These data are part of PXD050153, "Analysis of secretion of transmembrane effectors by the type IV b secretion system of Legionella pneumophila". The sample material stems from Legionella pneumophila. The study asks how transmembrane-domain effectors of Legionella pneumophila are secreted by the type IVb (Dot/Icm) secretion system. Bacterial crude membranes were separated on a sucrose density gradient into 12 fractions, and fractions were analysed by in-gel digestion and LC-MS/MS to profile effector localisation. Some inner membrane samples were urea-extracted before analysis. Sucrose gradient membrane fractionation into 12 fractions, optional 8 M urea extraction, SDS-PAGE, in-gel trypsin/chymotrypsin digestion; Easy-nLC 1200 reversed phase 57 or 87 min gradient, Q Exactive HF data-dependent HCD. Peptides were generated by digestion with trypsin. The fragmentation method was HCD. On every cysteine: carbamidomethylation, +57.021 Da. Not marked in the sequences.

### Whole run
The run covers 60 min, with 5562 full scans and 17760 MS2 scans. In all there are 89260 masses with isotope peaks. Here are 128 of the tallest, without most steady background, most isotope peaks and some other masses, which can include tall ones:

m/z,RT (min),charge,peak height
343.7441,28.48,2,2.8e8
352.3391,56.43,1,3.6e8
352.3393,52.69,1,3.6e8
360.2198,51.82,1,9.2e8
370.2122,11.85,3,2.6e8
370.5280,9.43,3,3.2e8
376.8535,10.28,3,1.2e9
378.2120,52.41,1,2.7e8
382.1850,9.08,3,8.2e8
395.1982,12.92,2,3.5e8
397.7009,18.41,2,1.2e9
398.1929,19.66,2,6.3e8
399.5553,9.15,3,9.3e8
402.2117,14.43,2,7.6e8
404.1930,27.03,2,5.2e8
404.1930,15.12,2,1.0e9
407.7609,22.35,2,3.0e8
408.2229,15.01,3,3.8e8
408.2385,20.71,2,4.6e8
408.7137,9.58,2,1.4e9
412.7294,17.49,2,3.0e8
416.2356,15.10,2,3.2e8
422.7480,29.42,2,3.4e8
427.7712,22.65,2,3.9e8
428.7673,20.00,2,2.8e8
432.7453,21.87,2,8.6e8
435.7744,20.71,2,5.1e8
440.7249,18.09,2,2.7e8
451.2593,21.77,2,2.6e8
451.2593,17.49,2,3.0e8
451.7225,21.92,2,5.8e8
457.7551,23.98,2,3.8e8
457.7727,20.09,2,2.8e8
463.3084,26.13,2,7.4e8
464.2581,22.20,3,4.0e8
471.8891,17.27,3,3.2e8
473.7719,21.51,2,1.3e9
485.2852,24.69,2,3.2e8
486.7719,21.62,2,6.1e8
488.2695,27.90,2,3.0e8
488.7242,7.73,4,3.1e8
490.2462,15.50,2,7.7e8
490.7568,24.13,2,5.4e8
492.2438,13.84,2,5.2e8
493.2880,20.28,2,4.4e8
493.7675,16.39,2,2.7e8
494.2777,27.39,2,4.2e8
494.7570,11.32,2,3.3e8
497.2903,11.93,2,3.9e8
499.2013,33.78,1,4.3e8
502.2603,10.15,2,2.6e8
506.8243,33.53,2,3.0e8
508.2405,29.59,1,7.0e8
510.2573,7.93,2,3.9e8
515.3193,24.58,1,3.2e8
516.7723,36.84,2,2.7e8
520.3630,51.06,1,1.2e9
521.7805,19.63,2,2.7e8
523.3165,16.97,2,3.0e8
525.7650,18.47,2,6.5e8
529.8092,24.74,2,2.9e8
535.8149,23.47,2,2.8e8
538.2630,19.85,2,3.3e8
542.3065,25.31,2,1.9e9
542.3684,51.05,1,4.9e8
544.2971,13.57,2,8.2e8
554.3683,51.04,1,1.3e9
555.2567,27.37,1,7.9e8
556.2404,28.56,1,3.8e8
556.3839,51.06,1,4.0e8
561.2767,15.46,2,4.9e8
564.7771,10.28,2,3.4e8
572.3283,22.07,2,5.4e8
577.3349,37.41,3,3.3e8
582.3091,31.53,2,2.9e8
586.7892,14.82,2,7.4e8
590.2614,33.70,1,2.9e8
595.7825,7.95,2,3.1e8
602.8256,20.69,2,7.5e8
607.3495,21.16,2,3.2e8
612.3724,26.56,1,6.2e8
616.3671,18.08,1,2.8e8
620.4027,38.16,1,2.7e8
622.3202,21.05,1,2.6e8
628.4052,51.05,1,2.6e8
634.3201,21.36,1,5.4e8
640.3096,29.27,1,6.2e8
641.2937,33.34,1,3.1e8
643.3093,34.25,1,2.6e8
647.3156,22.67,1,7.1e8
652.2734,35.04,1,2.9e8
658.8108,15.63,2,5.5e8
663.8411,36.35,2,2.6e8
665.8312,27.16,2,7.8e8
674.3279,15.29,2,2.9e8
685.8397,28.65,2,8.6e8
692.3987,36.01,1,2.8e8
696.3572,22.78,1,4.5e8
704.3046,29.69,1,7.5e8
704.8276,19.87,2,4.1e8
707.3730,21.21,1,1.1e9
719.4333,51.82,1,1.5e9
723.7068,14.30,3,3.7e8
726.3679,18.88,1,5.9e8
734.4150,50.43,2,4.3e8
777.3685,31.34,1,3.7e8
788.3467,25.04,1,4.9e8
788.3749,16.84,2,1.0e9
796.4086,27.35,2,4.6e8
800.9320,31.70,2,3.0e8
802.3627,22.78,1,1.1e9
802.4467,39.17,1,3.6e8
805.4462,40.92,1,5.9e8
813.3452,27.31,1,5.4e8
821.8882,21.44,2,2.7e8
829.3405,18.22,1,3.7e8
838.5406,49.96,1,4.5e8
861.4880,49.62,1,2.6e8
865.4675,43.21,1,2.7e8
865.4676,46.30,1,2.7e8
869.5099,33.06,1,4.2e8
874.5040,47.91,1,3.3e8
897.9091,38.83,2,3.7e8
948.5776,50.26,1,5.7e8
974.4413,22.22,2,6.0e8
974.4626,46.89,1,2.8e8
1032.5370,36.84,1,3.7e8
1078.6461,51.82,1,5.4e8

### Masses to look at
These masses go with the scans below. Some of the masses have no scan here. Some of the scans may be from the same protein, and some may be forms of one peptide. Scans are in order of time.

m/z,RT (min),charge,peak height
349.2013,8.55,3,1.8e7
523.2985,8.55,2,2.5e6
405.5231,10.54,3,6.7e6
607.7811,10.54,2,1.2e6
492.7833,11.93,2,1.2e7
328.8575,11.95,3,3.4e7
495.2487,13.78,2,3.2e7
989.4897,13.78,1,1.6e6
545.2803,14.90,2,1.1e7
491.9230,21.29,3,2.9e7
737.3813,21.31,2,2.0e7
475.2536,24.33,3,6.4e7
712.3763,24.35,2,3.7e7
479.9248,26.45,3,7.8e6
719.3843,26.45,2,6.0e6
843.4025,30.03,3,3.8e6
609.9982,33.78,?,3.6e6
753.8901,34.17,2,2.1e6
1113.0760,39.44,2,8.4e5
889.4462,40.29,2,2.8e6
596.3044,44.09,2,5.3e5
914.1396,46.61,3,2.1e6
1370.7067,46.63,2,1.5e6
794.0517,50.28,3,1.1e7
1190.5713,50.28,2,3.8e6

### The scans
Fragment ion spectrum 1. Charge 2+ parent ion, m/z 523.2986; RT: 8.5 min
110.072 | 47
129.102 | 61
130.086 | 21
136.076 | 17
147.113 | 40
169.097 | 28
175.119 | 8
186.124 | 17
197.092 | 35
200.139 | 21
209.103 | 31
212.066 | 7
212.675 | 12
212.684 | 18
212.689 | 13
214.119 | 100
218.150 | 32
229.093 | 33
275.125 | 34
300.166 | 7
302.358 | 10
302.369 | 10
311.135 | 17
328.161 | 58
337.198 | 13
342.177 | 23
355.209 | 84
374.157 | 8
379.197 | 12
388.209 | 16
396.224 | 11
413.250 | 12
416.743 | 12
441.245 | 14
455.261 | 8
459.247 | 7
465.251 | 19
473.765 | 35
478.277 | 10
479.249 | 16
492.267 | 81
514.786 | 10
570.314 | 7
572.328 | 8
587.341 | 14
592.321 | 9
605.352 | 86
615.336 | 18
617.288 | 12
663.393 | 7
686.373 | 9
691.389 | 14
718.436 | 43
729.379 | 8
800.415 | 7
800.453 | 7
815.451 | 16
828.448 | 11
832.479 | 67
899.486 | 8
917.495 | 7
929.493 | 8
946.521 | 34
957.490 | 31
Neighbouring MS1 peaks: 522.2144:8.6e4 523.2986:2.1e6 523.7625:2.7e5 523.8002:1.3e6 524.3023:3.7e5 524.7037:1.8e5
Peptide: VNNLLHHAK [firm]
Explained peaks:
110.07,imm H
129.10,y1-H2O+
130.09,y1-NH3+
147.11,y1+
186.12,a2+
197.09,b2-NH3+
200.14,y2-H2O+
209.10,internal-HA
214.12,b2+
218.15,y2+
229.09,internal-NN
275.13,internal-HH
300.17,a3+
311.14,b3-NH3+
328.16,b3+
337.20,y3-H2O+
342.18,internal-NNL
355.21,y3+
388.21,internal-LHH
413.25,a4+
416.74,y7++
441.25,b4+
455.26,internal-NNLL
459.25,internal-LHHA
465.25,y8-NH3++
473.77,y8++
478.28,internal-NLLH
492.27,y4+
514.79,parent-NH3++
605.35,y5+
663.39,a6+
691.39,b6+
718.44,y6+
800.45,a7+
815.45,y7-NH3+
828.45,b7+
832.48,y7+
899.49,b8+
929.49,y8-NH3+
946.52,y8+

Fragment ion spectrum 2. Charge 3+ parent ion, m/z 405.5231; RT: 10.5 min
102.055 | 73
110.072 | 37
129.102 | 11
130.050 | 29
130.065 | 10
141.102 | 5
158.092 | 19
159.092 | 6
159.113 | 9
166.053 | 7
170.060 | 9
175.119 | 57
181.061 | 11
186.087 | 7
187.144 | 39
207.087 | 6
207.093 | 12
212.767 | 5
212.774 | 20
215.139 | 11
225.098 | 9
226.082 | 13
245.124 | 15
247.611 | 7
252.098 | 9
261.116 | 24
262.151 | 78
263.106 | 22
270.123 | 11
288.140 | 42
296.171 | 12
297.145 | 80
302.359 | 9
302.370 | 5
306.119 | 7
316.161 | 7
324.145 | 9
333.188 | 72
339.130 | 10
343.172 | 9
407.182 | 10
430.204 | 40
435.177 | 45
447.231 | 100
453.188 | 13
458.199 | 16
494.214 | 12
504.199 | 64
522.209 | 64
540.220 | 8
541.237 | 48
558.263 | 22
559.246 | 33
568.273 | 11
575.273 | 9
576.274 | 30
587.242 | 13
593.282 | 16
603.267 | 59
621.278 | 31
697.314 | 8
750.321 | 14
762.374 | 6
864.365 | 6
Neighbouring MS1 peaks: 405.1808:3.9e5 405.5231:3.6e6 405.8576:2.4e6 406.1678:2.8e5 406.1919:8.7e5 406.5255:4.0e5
Peptide: EWHSVENASR [firm]
Explained peaks:
102.06,a1+
110.07,imm H
158.09,y1-NH3+
159.09,imm W
175.12,y1+
186.09,internal-NA
207.09,internal-HS-H2O
225.10,internal-HS
245.12,y2-NH3+
262.15,y2+
316.16,y3-NH3+
324.15,internal-WH
333.19,y3+
430.20,y4-NH3+
435.18,b3-H2O+
447.23,y4+
453.19,b3+
522.21,b4-H2O+
540.22,b4+
558.26,y5-H2O+
559.25,y5-NH3+
576.27,y5+
621.28,b5-H2O+
750.32,b6-H2O+
762.37,y7+
864.37,b7-H2O+

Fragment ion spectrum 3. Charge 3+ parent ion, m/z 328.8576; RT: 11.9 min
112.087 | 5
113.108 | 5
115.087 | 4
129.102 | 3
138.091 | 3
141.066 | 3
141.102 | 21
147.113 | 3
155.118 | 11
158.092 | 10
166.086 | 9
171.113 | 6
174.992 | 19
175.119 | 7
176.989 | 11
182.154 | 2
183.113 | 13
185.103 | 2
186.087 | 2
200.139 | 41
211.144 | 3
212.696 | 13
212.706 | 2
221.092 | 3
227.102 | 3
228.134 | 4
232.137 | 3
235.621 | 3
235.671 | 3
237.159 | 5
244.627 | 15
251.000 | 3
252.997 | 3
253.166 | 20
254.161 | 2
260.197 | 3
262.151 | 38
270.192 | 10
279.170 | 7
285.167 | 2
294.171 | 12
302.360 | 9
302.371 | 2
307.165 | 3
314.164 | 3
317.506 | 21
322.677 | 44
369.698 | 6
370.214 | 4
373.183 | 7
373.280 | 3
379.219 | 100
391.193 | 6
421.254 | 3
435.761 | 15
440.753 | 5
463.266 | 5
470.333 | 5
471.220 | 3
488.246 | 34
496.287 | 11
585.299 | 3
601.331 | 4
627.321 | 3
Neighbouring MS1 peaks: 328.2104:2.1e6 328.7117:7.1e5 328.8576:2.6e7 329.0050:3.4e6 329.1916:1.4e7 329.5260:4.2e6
Peptide: NLLRPESR [firm]
Explained peaks:
112.09,imm R-NH3
158.09,y1-NH3+
175.12,y1+
200.14,a2+
227.10,internal-PE
228.13,b2+
235.62,y4-H2O++
244.63,y4++
254.16,internal-RP
262.15,y2+
270.19,internal-LR
314.16,y5-NH3++
322.68,y5++
370.21,y6-H2O++
373.18,y3-H2O+
379.22,y6++
391.19,y3+
435.76,y7++
471.22,y4-NH3+
488.25,y4+
496.29,internal-LRPE
627.32,y5-NH3+

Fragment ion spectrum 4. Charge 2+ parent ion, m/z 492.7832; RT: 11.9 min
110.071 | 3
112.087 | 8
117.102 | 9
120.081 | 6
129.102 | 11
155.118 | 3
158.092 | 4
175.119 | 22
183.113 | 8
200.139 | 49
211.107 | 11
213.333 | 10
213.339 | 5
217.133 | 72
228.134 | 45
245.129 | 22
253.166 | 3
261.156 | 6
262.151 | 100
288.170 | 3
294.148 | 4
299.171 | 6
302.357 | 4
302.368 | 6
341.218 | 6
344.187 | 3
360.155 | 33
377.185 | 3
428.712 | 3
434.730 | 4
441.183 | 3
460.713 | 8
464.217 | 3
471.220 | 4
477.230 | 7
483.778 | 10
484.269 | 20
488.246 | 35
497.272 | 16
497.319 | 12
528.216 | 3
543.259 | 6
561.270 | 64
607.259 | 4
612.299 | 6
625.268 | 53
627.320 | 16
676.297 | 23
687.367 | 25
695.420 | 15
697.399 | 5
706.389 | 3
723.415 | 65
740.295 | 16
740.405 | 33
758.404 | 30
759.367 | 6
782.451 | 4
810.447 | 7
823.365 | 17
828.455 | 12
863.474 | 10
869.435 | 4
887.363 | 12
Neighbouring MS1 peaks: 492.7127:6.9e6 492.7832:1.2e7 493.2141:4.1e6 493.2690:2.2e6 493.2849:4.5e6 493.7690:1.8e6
Same neutral mass as scan 3, at another charge and at about the same time. The peaks in common include scan 3's b2+, y1+, y2+ and y4+.
Peptide: NLLRPESR [firm]
Explained peaks:
112.09,imm R-NH3
158.09,y1-NH3+
175.12,y1+
200.14,a2+
211.11,b2-NH3+
228.13,b2+
262.15,y2+
341.22,b3+
471.22,y4-NH3+
483.78,parent-H2O++
484.27,parent-NH3++
488.25,y4+
497.32,b4+
627.32,y5-NH3+
695.42,a6+
706.39,b6-NH3+
723.42,b6+
740.41,y6-NH3+
782.45,a7+
810.45,b7+

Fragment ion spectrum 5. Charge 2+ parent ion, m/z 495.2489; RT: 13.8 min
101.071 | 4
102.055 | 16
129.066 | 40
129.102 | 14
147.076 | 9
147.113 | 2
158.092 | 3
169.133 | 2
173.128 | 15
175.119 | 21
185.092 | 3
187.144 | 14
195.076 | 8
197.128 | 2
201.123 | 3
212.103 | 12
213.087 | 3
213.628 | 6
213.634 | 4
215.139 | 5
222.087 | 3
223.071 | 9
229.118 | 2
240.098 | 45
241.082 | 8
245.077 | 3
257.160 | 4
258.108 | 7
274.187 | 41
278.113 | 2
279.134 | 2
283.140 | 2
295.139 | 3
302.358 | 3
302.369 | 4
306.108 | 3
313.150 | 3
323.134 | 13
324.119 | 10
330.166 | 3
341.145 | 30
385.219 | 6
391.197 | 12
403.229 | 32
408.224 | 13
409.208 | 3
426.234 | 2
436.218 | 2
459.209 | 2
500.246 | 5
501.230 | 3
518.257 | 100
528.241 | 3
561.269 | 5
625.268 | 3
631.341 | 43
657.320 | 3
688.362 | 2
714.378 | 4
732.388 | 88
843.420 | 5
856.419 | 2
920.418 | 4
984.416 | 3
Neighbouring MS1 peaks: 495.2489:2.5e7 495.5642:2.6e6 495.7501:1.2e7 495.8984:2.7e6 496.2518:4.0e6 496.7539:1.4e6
Peptide: EQTLDEVR [firm]
Explained peaks:
101.07,imm Q
102.06,a1+
158.09,y1-NH3+
175.12,y1+
187.14,internal-TL-CO
197.13,internal-TL-H2O
201.12,internal-LD-CO
215.14,internal-TL
229.12,internal-LD
240.10,b2-H2O+
241.08,b2-NH3+
245.08,internal-DE
257.16,y2-NH3+
258.11,b2+
274.19,y2+
330.17,internal-TLD
341.15,b3-H2O+
385.22,y3-H2O+
403.23,y3+
459.21,internal-TLDE
500.25,y4-H2O+
501.23,y4-NH3+
518.26,y4+
631.34,y5+
714.38,y6-H2O+
732.39,y6+
843.42,y7-NH3+

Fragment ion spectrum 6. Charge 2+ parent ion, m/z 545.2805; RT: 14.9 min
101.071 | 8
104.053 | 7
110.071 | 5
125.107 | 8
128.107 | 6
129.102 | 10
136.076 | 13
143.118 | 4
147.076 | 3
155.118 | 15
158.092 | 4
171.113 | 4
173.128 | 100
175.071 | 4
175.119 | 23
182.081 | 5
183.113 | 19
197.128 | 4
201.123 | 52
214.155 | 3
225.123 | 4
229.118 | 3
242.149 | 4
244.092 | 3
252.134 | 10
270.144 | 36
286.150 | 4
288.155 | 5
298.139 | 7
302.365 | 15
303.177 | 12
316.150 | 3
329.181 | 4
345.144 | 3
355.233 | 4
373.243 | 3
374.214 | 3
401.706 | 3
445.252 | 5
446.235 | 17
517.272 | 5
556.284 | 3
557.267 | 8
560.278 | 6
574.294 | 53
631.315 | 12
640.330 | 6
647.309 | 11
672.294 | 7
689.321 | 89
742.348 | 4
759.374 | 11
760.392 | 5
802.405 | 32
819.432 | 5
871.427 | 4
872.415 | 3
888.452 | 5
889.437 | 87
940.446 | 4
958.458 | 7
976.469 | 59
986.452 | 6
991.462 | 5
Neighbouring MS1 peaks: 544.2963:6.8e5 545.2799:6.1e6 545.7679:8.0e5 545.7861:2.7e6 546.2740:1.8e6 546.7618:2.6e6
Peptide: LSSLDQE[+14.0157]QR [good]
Explained peaks:
101.07,imm Q
147.08,internal-SS-CO
158.09,y1-NH3+
173.13,a2+
175.07,internal-SS
175.12,y1+
183.11,b2-H2O+
201.12,b2+
229.12,internal-LD
244.09,internal-DQ
270.14,b3-H2O+
286.15,y2-NH3+
288.16,b3+
298.14,internal-SLD-H2O
303.18,y2+
316.15,internal-SLD
401.71,y6++
446.24,y3+
556.28,y4-H2O+
557.27,y4-NH3+
574.29,y4+
672.29,y5-NH3+
689.32,y5+
802.41,y6+
871.43,y7-H2O+
872.42,y7-NH3+
889.44,y7+
958.46,y8-H2O+
976.47,y8+

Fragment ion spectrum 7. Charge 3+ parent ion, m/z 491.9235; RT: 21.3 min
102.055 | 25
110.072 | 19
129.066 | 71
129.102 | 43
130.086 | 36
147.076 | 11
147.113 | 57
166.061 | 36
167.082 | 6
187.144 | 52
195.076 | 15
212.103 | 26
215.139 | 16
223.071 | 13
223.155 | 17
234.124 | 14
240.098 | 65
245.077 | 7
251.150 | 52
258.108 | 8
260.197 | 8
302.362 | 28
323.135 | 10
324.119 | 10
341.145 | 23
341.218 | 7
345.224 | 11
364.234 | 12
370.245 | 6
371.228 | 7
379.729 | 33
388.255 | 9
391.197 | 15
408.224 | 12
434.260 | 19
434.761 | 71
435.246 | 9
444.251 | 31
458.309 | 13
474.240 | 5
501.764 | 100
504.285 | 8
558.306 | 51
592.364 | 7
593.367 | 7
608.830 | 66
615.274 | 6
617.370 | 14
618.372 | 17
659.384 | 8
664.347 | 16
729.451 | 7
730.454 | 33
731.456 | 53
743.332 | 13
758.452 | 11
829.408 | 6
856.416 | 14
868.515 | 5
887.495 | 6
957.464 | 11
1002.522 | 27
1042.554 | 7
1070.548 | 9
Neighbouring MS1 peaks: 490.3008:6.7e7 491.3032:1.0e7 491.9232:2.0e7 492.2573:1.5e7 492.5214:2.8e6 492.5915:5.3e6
Against scan 5, the neutral mass is about 484.27 Da heavier. Recurring here: scan 5's b2+. Shifted by that mass: scan 5's y1+ to 659.38 (y5+ here), y2+ to 758.45 (y6+ here), y3+ to 887.50 (y7+ here), y4+ to 1002.52 (y8+ here).
Peptide: EQTLDEVRDQIK [firm]
Explained peaks:
102.06,a1+
129.10,y1-H2O+
130.09,y1-NH3+
147.11,y1+
187.14,internal-TL-CO
215.14,internal-TL
240.10,b2-H2O+
245.08,internal-DE
258.11,b2+
260.20,y2+
341.15,b3-H2O+
370.25,y3-H2O+
371.23,y3-NH3+
379.73,y6++
388.26,y3+
435.25,y7-H2O++
444.25,y7++
501.76,y8++
558.31,y9++
608.83,y10++
659.38,y5+
664.35,y11-NH3++
758.45,y6+
887.50,y7+
1002.52,y8+

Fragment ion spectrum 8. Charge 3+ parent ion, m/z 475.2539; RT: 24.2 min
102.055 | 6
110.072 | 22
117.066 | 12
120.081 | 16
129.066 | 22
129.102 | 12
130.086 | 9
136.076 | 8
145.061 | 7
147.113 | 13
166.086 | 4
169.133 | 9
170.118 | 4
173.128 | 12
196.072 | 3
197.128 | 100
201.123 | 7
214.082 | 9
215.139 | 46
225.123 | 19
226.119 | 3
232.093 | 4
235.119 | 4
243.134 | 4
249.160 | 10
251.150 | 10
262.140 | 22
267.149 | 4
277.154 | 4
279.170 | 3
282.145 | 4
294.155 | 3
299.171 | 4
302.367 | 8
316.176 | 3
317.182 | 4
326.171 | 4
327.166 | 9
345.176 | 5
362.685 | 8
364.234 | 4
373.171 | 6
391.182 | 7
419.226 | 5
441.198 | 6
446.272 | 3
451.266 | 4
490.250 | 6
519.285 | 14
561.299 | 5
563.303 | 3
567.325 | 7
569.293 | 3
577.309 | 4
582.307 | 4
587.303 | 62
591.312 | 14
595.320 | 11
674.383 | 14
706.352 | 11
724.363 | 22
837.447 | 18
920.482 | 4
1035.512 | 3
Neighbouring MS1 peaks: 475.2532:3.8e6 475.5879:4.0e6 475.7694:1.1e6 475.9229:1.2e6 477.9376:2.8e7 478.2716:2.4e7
Peptide: EIGSSLLHPVEDK [firm]
Explained peaks:
102.06,a1+
110.07,imm H
117.07,internal-GS-CO
129.10,y1-H2O+
130.09,y1-NH3+
145.06,internal-GS
147.11,y1+
169.13,internal-PV-CO
173.13,internal-SL-CO
197.13,internal-PV
201.12,internal-SL
214.08,internal-GSS-H2O
215.14,a2+
225.12,b2-H2O+
232.09,internal-GSS
235.12,internal-HP
243.13,b2+
251.15,internal-LH
262.14,y2+
282.15,b3-H2O+
294.16,y5++
326.17,internal-PVE
345.18,internal-IGSS
362.69,y6++
364.23,internal-LLH
373.17,y3-H2O+
391.18,y3+
419.23,b8++
441.20,internal-PVED
451.27,internal-SLLH
490.25,y4+
519.29,y9++
569.29,b6-H2O+
582.31,y11-H2O++
587.30,b6+
591.31,y11++
706.35,y6-H2O+
724.36,y6+
837.45,b8+

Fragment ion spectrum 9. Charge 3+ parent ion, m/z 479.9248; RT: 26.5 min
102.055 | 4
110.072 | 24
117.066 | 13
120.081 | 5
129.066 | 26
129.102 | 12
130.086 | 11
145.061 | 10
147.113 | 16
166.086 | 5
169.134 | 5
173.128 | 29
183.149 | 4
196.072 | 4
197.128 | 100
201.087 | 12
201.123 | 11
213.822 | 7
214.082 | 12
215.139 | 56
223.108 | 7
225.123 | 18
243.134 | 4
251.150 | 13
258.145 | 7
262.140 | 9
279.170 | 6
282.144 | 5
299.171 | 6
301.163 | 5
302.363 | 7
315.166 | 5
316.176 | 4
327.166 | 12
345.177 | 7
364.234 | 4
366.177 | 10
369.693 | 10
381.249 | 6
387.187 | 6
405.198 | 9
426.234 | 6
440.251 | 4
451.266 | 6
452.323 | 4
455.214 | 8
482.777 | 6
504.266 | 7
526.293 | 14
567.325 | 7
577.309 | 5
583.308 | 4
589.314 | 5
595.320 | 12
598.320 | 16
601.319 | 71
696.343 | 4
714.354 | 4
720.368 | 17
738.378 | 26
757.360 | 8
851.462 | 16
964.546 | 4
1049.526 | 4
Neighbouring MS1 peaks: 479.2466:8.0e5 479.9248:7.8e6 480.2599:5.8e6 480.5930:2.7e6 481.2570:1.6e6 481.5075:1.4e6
Compared with scan 8, the neutral mass is about 14.01 Da heavier. The peaks in common include scan 8's b2+, y1+ and y2+. Moved by the same mass, divided by the ion's charge: that scan's y3+ to 405.20, y4+ to 504.27, y5++ to 301.16, y6+ to 738.38, y6++ to 369.69.
Peptide: EIGSSLLHPVE[+14.0157]DK [good]
Explained peaks:
102.06,a1+
110.07,imm H
117.07,internal-GS-CO
129.10,y1-H2O+
130.09,y1-NH3+
145.06,internal-GS
147.11,y1+
169.13,internal-PV-CO
173.13,internal-SL-CO
197.13,internal-PV
201.12,internal-SL
215.14,a2+
225.12,b2-H2O+
243.13,b2+
251.15,internal-LH
258.15,internal-IGS
262.14,y2+
282.14,b3-H2O+
301.16,y5++
345.18,internal-IGSS
364.23,internal-LLH
369.69,y6++
387.19,b4+
405.20,y3+
426.23,y7++
451.27,internal-SLLH
455.21,internal-PVE[+14.0157]D
482.78,y8++
504.27,y4+
526.29,y9++
583.31,y5-H2O+
589.31,y11-H2O++
598.32,y11++
601.32,y5+
720.37,y6-H2O+
738.38,y6+
851.46,y7+
964.55,y8+

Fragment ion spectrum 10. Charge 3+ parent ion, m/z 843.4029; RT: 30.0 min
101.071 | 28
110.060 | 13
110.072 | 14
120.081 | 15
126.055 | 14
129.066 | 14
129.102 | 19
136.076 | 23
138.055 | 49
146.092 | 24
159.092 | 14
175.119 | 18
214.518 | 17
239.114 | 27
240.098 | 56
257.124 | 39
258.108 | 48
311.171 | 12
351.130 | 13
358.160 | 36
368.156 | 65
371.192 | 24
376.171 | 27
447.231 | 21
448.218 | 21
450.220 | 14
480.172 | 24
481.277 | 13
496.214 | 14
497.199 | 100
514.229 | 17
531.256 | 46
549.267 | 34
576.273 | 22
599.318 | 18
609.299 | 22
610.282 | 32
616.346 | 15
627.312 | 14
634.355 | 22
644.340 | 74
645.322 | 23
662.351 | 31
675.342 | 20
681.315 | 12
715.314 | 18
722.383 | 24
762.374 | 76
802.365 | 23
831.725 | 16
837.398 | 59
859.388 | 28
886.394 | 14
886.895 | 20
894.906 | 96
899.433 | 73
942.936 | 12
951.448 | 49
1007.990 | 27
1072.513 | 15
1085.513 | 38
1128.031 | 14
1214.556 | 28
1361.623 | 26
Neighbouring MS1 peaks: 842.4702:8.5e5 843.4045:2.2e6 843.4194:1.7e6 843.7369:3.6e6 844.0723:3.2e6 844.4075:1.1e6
Compared with scan 2, this peptide measures about 1313.64 Da heavier. The peaks in common include scan 2's y1+, y4+, y5+ and y7+.
Peptide: QQQELIANNQFEWHSVENASR [firm]
Explained peaks:
101.07,a1+
110.07,imm H
120.08,imm F
159.09,imm W
175.12,y1+
239.11,b2-H2O+
240.10,b2-NH3+
257.12,b2+
258.11,internal-QE
368.16,b3-NH3+
371.19,internal-QEL
447.23,y4+
450.22,y8++
496.21,b4-H2O+
497.20,b4-NH3+
514.23,b4+
576.27,y5+
599.32,a5+
609.30,b5-H2O+
610.28,b5-NH3+
627.31,b5+
675.34,y6+
681.32,y11++
722.38,b6-H2O+
762.37,y7+
802.37,y13++
837.40,parent-H2O+++
859.39,y14++
886.39,y15-NH3++
886.90,y15-NH3++ 13C
894.91,y15++
899.43,y8+
942.94,y16-NH3++
951.45,y16++
1007.99,y17++
1072.51,y18++
1085.51,y9+
1128.03,y19-NH3++
1214.56,y10+
1361.62,y11+

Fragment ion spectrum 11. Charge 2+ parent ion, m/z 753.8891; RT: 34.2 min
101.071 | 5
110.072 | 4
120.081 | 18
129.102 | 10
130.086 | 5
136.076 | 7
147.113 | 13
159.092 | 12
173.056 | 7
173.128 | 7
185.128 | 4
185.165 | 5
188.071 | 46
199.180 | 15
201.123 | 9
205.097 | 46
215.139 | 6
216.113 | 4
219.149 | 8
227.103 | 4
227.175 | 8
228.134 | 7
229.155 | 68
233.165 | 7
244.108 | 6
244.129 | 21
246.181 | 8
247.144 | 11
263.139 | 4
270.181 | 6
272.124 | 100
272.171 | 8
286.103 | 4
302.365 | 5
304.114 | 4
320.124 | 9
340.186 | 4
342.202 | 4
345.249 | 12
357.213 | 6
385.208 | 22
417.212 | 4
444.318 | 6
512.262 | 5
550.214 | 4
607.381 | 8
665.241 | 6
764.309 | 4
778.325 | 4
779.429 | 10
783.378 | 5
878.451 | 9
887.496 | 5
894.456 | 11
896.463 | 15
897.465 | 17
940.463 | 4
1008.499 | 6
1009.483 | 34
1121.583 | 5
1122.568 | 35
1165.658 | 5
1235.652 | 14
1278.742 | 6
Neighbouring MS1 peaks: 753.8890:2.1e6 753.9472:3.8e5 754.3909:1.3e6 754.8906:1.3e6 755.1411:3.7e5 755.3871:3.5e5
Peptide: DGVILDN[+0.9840]GDYVVVK [firm]
Explained peaks:
129.10,y1-H2O+
130.09,y1-NH3+
136.08,imm Y
147.11,y1+
173.06,b2+
199.18,internal-IL-CO
227.18,internal-IL
229.16,y2-NH3+
244.13,a3+
246.18,y2+
263.14,internal-YV
270.18,internal-GVI
272.12,b3+
342.20,internal-ILD
345.25,y3+
357.21,a4+
385.21,b4+
444.32,y4+
607.38,y5+
779.43,y7+
894.46,y8+
1009.48,y9+
1122.57,y10+
1235.65,y11+

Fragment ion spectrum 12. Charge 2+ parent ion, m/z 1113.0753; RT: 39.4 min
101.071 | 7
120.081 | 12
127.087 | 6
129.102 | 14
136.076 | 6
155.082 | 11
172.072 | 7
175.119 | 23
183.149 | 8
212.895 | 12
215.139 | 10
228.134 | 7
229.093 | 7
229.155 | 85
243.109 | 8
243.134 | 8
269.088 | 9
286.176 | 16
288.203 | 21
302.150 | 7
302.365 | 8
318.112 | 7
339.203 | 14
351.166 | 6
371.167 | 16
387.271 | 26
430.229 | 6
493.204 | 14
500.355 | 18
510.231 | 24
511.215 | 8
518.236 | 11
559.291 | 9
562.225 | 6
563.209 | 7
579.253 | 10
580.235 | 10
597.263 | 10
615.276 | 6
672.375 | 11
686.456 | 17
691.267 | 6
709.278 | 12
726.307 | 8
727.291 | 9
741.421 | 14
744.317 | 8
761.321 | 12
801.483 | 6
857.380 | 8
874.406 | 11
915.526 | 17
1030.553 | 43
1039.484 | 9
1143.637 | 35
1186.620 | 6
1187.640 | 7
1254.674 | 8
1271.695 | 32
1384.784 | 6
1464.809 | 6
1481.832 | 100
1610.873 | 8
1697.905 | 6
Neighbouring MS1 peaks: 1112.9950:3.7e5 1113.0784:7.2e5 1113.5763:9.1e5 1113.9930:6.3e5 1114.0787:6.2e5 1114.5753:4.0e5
Peptide: ELGNNSEPIQIDNDSVIVLR [firm]
Explained peaks:
101.07,imm Q
172.07,internal-GN
175.12,y1+
215.14,a2+
229.09,internal-NN
243.13,b2+
288.20,y2+
339.20,internal-PIQ
387.27,y3+
500.36,y4+
510.23,b5-H2O+
511.22,b5-NH3+
597.26,b6-H2O+
615.28,b6+
686.46,y6+
726.31,b7-H2O+
727.29,b7-NH3+
741.42,y13++
744.32,b7+
801.48,y7+
915.53,y8+
1030.55,y9+
1143.64,y10+
1254.67,y11-NH3+
1271.70,y11+
1384.78,y12+
1464.81,y13-NH3+
1481.83,y13+
1610.87,y14+
1697.91,y15+

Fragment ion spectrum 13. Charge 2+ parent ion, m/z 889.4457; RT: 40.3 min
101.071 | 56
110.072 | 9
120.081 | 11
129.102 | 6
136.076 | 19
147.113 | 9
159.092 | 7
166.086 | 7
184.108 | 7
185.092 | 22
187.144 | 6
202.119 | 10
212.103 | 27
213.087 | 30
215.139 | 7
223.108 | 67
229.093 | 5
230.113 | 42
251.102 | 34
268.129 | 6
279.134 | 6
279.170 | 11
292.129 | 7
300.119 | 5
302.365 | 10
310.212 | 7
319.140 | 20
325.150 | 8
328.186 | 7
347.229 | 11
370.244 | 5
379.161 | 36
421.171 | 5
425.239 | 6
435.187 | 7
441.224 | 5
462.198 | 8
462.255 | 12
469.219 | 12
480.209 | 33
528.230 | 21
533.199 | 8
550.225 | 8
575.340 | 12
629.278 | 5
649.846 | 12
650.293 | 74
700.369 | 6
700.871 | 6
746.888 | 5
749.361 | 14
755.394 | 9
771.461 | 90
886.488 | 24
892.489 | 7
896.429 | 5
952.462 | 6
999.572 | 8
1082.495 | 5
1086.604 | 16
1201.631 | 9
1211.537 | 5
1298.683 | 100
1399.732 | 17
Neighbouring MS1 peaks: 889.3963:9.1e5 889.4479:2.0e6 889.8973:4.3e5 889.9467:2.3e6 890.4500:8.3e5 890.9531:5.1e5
Peptide: SYQTPDSLDPVLDSLK [firm]
Explained peaks:
101.07,imm Q
129.10,y1-H2O+
136.08,imm Y
147.11,y1+
185.09,internal-PD-CO
202.12,internal-QT-CO
212.10,internal-QT-H2O
213.09,internal-PD
223.11,a2+
230.11,internal-QT
251.10,b2+
292.13,internal-YQ
300.12,internal-PDS
310.21,internal-PVL
328.19,internal-VLD
347.23,y3+
379.16,b3+
425.24,internal-LDPV
462.20,b4-H2O+
462.26,y4+
480.21,b4+
528.23,internal-PDSLD
575.34,y5+
649.85,y12++
700.37,y13++
700.87,y13++ 13C
755.39,y14-H2O++
771.46,y7+
886.49,y8+
999.57,y9+
1086.60,y10+
1201.63,y11+
1298.68,y12+
1399.73,y13+

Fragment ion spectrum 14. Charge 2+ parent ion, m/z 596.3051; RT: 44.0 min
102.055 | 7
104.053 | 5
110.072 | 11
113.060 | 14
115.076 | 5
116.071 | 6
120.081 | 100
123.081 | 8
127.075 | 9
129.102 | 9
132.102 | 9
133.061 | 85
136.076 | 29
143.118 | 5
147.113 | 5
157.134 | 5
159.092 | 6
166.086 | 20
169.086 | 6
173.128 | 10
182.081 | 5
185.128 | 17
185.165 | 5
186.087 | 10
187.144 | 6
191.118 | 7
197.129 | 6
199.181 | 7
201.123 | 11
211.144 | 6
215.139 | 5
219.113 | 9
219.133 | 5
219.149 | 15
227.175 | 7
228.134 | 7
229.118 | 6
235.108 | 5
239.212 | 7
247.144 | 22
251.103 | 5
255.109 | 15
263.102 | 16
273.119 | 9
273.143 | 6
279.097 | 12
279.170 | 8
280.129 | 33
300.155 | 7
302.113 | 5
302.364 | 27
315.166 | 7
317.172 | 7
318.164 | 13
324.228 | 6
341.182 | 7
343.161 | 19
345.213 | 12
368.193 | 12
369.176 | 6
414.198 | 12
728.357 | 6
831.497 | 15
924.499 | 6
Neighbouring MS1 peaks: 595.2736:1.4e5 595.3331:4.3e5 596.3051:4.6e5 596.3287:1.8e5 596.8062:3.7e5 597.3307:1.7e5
Peptide: ANSLINDLAFN [firm]
Explained peaks:
120.08,imm F
133.06,y1+
186.09,b2+
255.11,b3-H2O+
263.10,y2-NH3+
273.12,b3+
280.13,y2+
300.16,internal-DLA
315.17,internal-NSL
343.16,internal-IND
368.19,b4-H2O+
369.18,b4-NH3+
414.20,internal-NDLA
728.36,b7+

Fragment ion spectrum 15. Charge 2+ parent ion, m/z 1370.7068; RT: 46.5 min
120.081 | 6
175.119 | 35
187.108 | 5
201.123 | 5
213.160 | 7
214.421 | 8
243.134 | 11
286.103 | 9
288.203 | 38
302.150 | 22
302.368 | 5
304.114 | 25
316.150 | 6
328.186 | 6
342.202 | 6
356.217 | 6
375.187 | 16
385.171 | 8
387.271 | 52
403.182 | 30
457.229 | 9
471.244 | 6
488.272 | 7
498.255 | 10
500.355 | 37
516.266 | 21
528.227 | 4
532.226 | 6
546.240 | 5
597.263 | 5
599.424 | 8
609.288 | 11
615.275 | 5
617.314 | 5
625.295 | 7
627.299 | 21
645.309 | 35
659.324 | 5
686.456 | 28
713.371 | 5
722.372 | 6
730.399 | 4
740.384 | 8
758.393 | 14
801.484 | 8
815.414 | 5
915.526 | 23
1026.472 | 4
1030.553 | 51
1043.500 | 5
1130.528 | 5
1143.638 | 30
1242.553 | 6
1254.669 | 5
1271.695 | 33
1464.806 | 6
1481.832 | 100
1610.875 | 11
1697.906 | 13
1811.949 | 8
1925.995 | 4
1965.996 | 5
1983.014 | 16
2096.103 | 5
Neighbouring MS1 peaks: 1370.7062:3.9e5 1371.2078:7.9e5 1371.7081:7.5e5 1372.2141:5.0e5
Compared with scan 12, the neutral mass is about 515.26 Da heavier. Shared peaks include scan 12's y7+, y8+, y9+, y10+, y11+, y13+, y14+ and y15+. Shifted by that mass: that scan's b2+ to 758.39 (b7+ here), b6+ to 1130.53 (b11+ here).
Peptide: STDVLELGNNSEPIQIDNDSVIVLR [firm]
Explained peaks:
175.12,y1+
187.11,internal-SV
213.16,internal-VL
243.13,internal-LE
286.10,b3-H2O+
288.20,y2+
304.11,b3+
316.15,internal-TDV
328.19,internal-DVL
342.20,internal-VLE
356.22,internal-LEL
375.19,a4+
385.17,b4-H2O+
387.27,y3+
403.18,b4+
457.23,internal-DVLE
488.27,a5+
498.26,b5-H2O+
500.36,y4+
516.27,b5+
599.42,y5+
617.31,a6+
627.30,b6-H2O+
645.31,b6+
686.46,y6+
730.40,a7+
740.38,b7-H2O+
758.39,b7+
801.48,y7+
815.41,b8+
915.53,y8+
1026.47,b10-NH3+
1030.55,y9+
1043.50,b10+
1130.53,b11+
1143.64,y10+
1242.55,b12-NH3+
1254.67,y11-NH3+
1271.70,y11+
1464.81,y13-NH3+
1481.83,y13+
1610.88,y14+
1697.91,y15+
1811.95,y16+
1926.00,y17+
1966.00,y18-NH3+
1983.01,y18+
2096.10,y19+

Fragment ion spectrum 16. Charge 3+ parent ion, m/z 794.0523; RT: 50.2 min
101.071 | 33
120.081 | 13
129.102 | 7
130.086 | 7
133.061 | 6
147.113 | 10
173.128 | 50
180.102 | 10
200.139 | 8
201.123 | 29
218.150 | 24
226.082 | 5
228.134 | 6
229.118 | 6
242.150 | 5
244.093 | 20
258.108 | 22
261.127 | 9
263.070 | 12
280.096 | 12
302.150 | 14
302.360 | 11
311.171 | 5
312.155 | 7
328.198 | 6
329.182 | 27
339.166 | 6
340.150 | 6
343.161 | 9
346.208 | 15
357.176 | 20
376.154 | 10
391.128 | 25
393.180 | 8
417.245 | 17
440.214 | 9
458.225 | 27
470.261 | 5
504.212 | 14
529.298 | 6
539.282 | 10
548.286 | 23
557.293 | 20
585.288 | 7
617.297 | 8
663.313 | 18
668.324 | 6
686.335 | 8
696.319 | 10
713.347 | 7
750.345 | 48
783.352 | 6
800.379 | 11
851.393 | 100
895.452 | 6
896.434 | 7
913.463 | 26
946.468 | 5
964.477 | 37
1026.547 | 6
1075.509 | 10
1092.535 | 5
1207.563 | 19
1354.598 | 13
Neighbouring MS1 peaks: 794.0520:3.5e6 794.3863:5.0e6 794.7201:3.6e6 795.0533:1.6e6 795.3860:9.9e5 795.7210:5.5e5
Peptide: SLQEVENIIM[+15.9949]DQLTSDMAQAK [firm]
Explained peaks:
101.07,imm Q
129.10,y1-H2O+
130.09,y1-NH3+
147.11,y1+
173.13,a2+
200.14,y2-H2O+
201.12,b2+
218.15,y2+
226.08,internal-EN-H2O
228.13,internal-NI
229.12,internal-EV
242.15,internal-LQ
244.09,internal-EN
258.11,internal-QE
261.13,internal-IM[+15.9949]
263.07,internal-M[+15.9949]D
311.17,b3-H2O+
312.16,b3-NH3+
328.20,y3-H2O+
329.18,b3+
339.17,internal-QEV-H2O
343.16,internal-VEN
346.21,y3+
357.18,internal-QEV
376.15,internal-IM[+15.9949]D
391.13,internal-M[+15.9949]DQ
417.25,y4+
440.21,b4-H2O+
458.23,b4+
470.26,internal-LQEV
504.21,internal-IM[+15.9949]DQ
529.30,a5+
539.28,b5-H2O+
548.29,y5+
557.29,b5+
663.31,y6+
668.32,b6-H2O+
686.34,b6+
750.35,y7+
783.35,b7-NH3+
800.38,b7+
851.39,y8+
895.45,b8-H2O+
896.43,b8-NH3+
913.46,b8+
946.47,y9-H2O+
964.48,y9+
1026.55,b9+
1075.51,y10-NH3+
1092.54,y10+
1207.56,y11+
1354.60,y12+

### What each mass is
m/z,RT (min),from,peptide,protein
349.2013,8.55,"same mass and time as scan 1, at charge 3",VNNLLHHAK,Periplasmic chaperone PpiD (A0AAN5PJ34)
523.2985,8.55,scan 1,VNNLLHHAK,Periplasmic chaperone PpiD (A0AAN5PJ34)
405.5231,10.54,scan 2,EWHSVENASR,Periplasmic chaperone PpiD (A0AAN5PJ34)
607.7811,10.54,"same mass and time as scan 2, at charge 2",EWHSVENASR,Periplasmic chaperone PpiD (A0AAN5PJ34)
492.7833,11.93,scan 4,NLLRPESR,Periplasmic chaperone PpiD (A0AAN5PJ34)
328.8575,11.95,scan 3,NLLRPESR,Periplasmic chaperone PpiD (A0AAN5PJ34)
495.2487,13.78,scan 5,EQTLDEVR,Periplasmic chaperone PpiD (A0AAN5PJ34)
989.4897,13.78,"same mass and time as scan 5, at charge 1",EQTLDEVR,Periplasmic chaperone PpiD (A0AAN5PJ34)
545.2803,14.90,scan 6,LSSLDQE[+14.0157]QR,Periplasmic chaperone PpiD (A0AAN5PJ34)
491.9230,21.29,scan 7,EQTLDEVRDQIK,Periplasmic chaperone PpiD (A0AAN5PJ34)
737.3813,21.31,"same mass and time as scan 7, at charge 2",EQTLDEVRDQIK,Periplasmic chaperone PpiD (A0AAN5PJ34)
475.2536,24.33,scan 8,EIGSSLLHPVEDK,Periplasmic chaperone PpiD (A0AAN5PJ34)
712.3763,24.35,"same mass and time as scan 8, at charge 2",EIGSSLLHPVEDK,Periplasmic chaperone PpiD (A0AAN5PJ34)
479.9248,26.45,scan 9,EIGSSLLHPVE[+14.0157]DK,Periplasmic chaperone PpiD (A0AAN5PJ34)
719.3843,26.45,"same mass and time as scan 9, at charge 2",EIGSSLLHPVE[+14.0157]DK,Periplasmic chaperone PpiD (A0AAN5PJ34)
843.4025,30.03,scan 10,QQQELIANNQFEWHSVENASR,Periplasmic chaperone PpiD (A0AAN5PJ34)
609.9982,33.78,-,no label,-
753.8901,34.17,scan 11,DGVILDN[+0.9840]GDYVVVK,Periplasmic chaperone PpiD (A0AAN5PJ34)
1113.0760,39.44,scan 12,ELGNNSEPIQIDNDSVIVLR,Periplasmic chaperone PpiD (A0AAN5PJ34)
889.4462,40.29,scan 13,SYQTPDSLDPVLDSLK,Periplasmic chaperone PpiD (A0AAN5PJ34)
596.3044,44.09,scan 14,ANSLINDLAFN,Periplasmic chaperone PpiD (A0AAN5PJ34)
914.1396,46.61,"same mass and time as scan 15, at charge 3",STDVLELGNNSEPIQIDNDSVIVLR,Periplasmic chaperone PpiD (A0AAN5PJ34)
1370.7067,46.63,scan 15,STDVLELGNNSEPIQIDNDSVIVLR,Periplasmic chaperone PpiD (A0AAN5PJ34)
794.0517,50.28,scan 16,SLQEVENIIM[+15.9949]DQLTSDMAQAK,Periplasmic chaperone PpiD (A0AAN5PJ34)
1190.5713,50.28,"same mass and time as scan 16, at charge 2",SLQEVENIIM[+15.9949]DQLTSDMAQAK,Periplasmic chaperone PpiD (A0AAN5PJ34)

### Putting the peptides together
- Scans 1, 2, 3, 4, 5, 6, 7, 8, 9, 10, 11, 12, 13, 14, 15 and 16: 14 peptides of Periplasmic chaperone PpiD (JBJ86_07665, A0AAN5PJ34). These scans cover residues 371-391, 403-418, 448-472, 481-492, 506-539, 544-575, 584-592 and 612-620 of its 624 residues.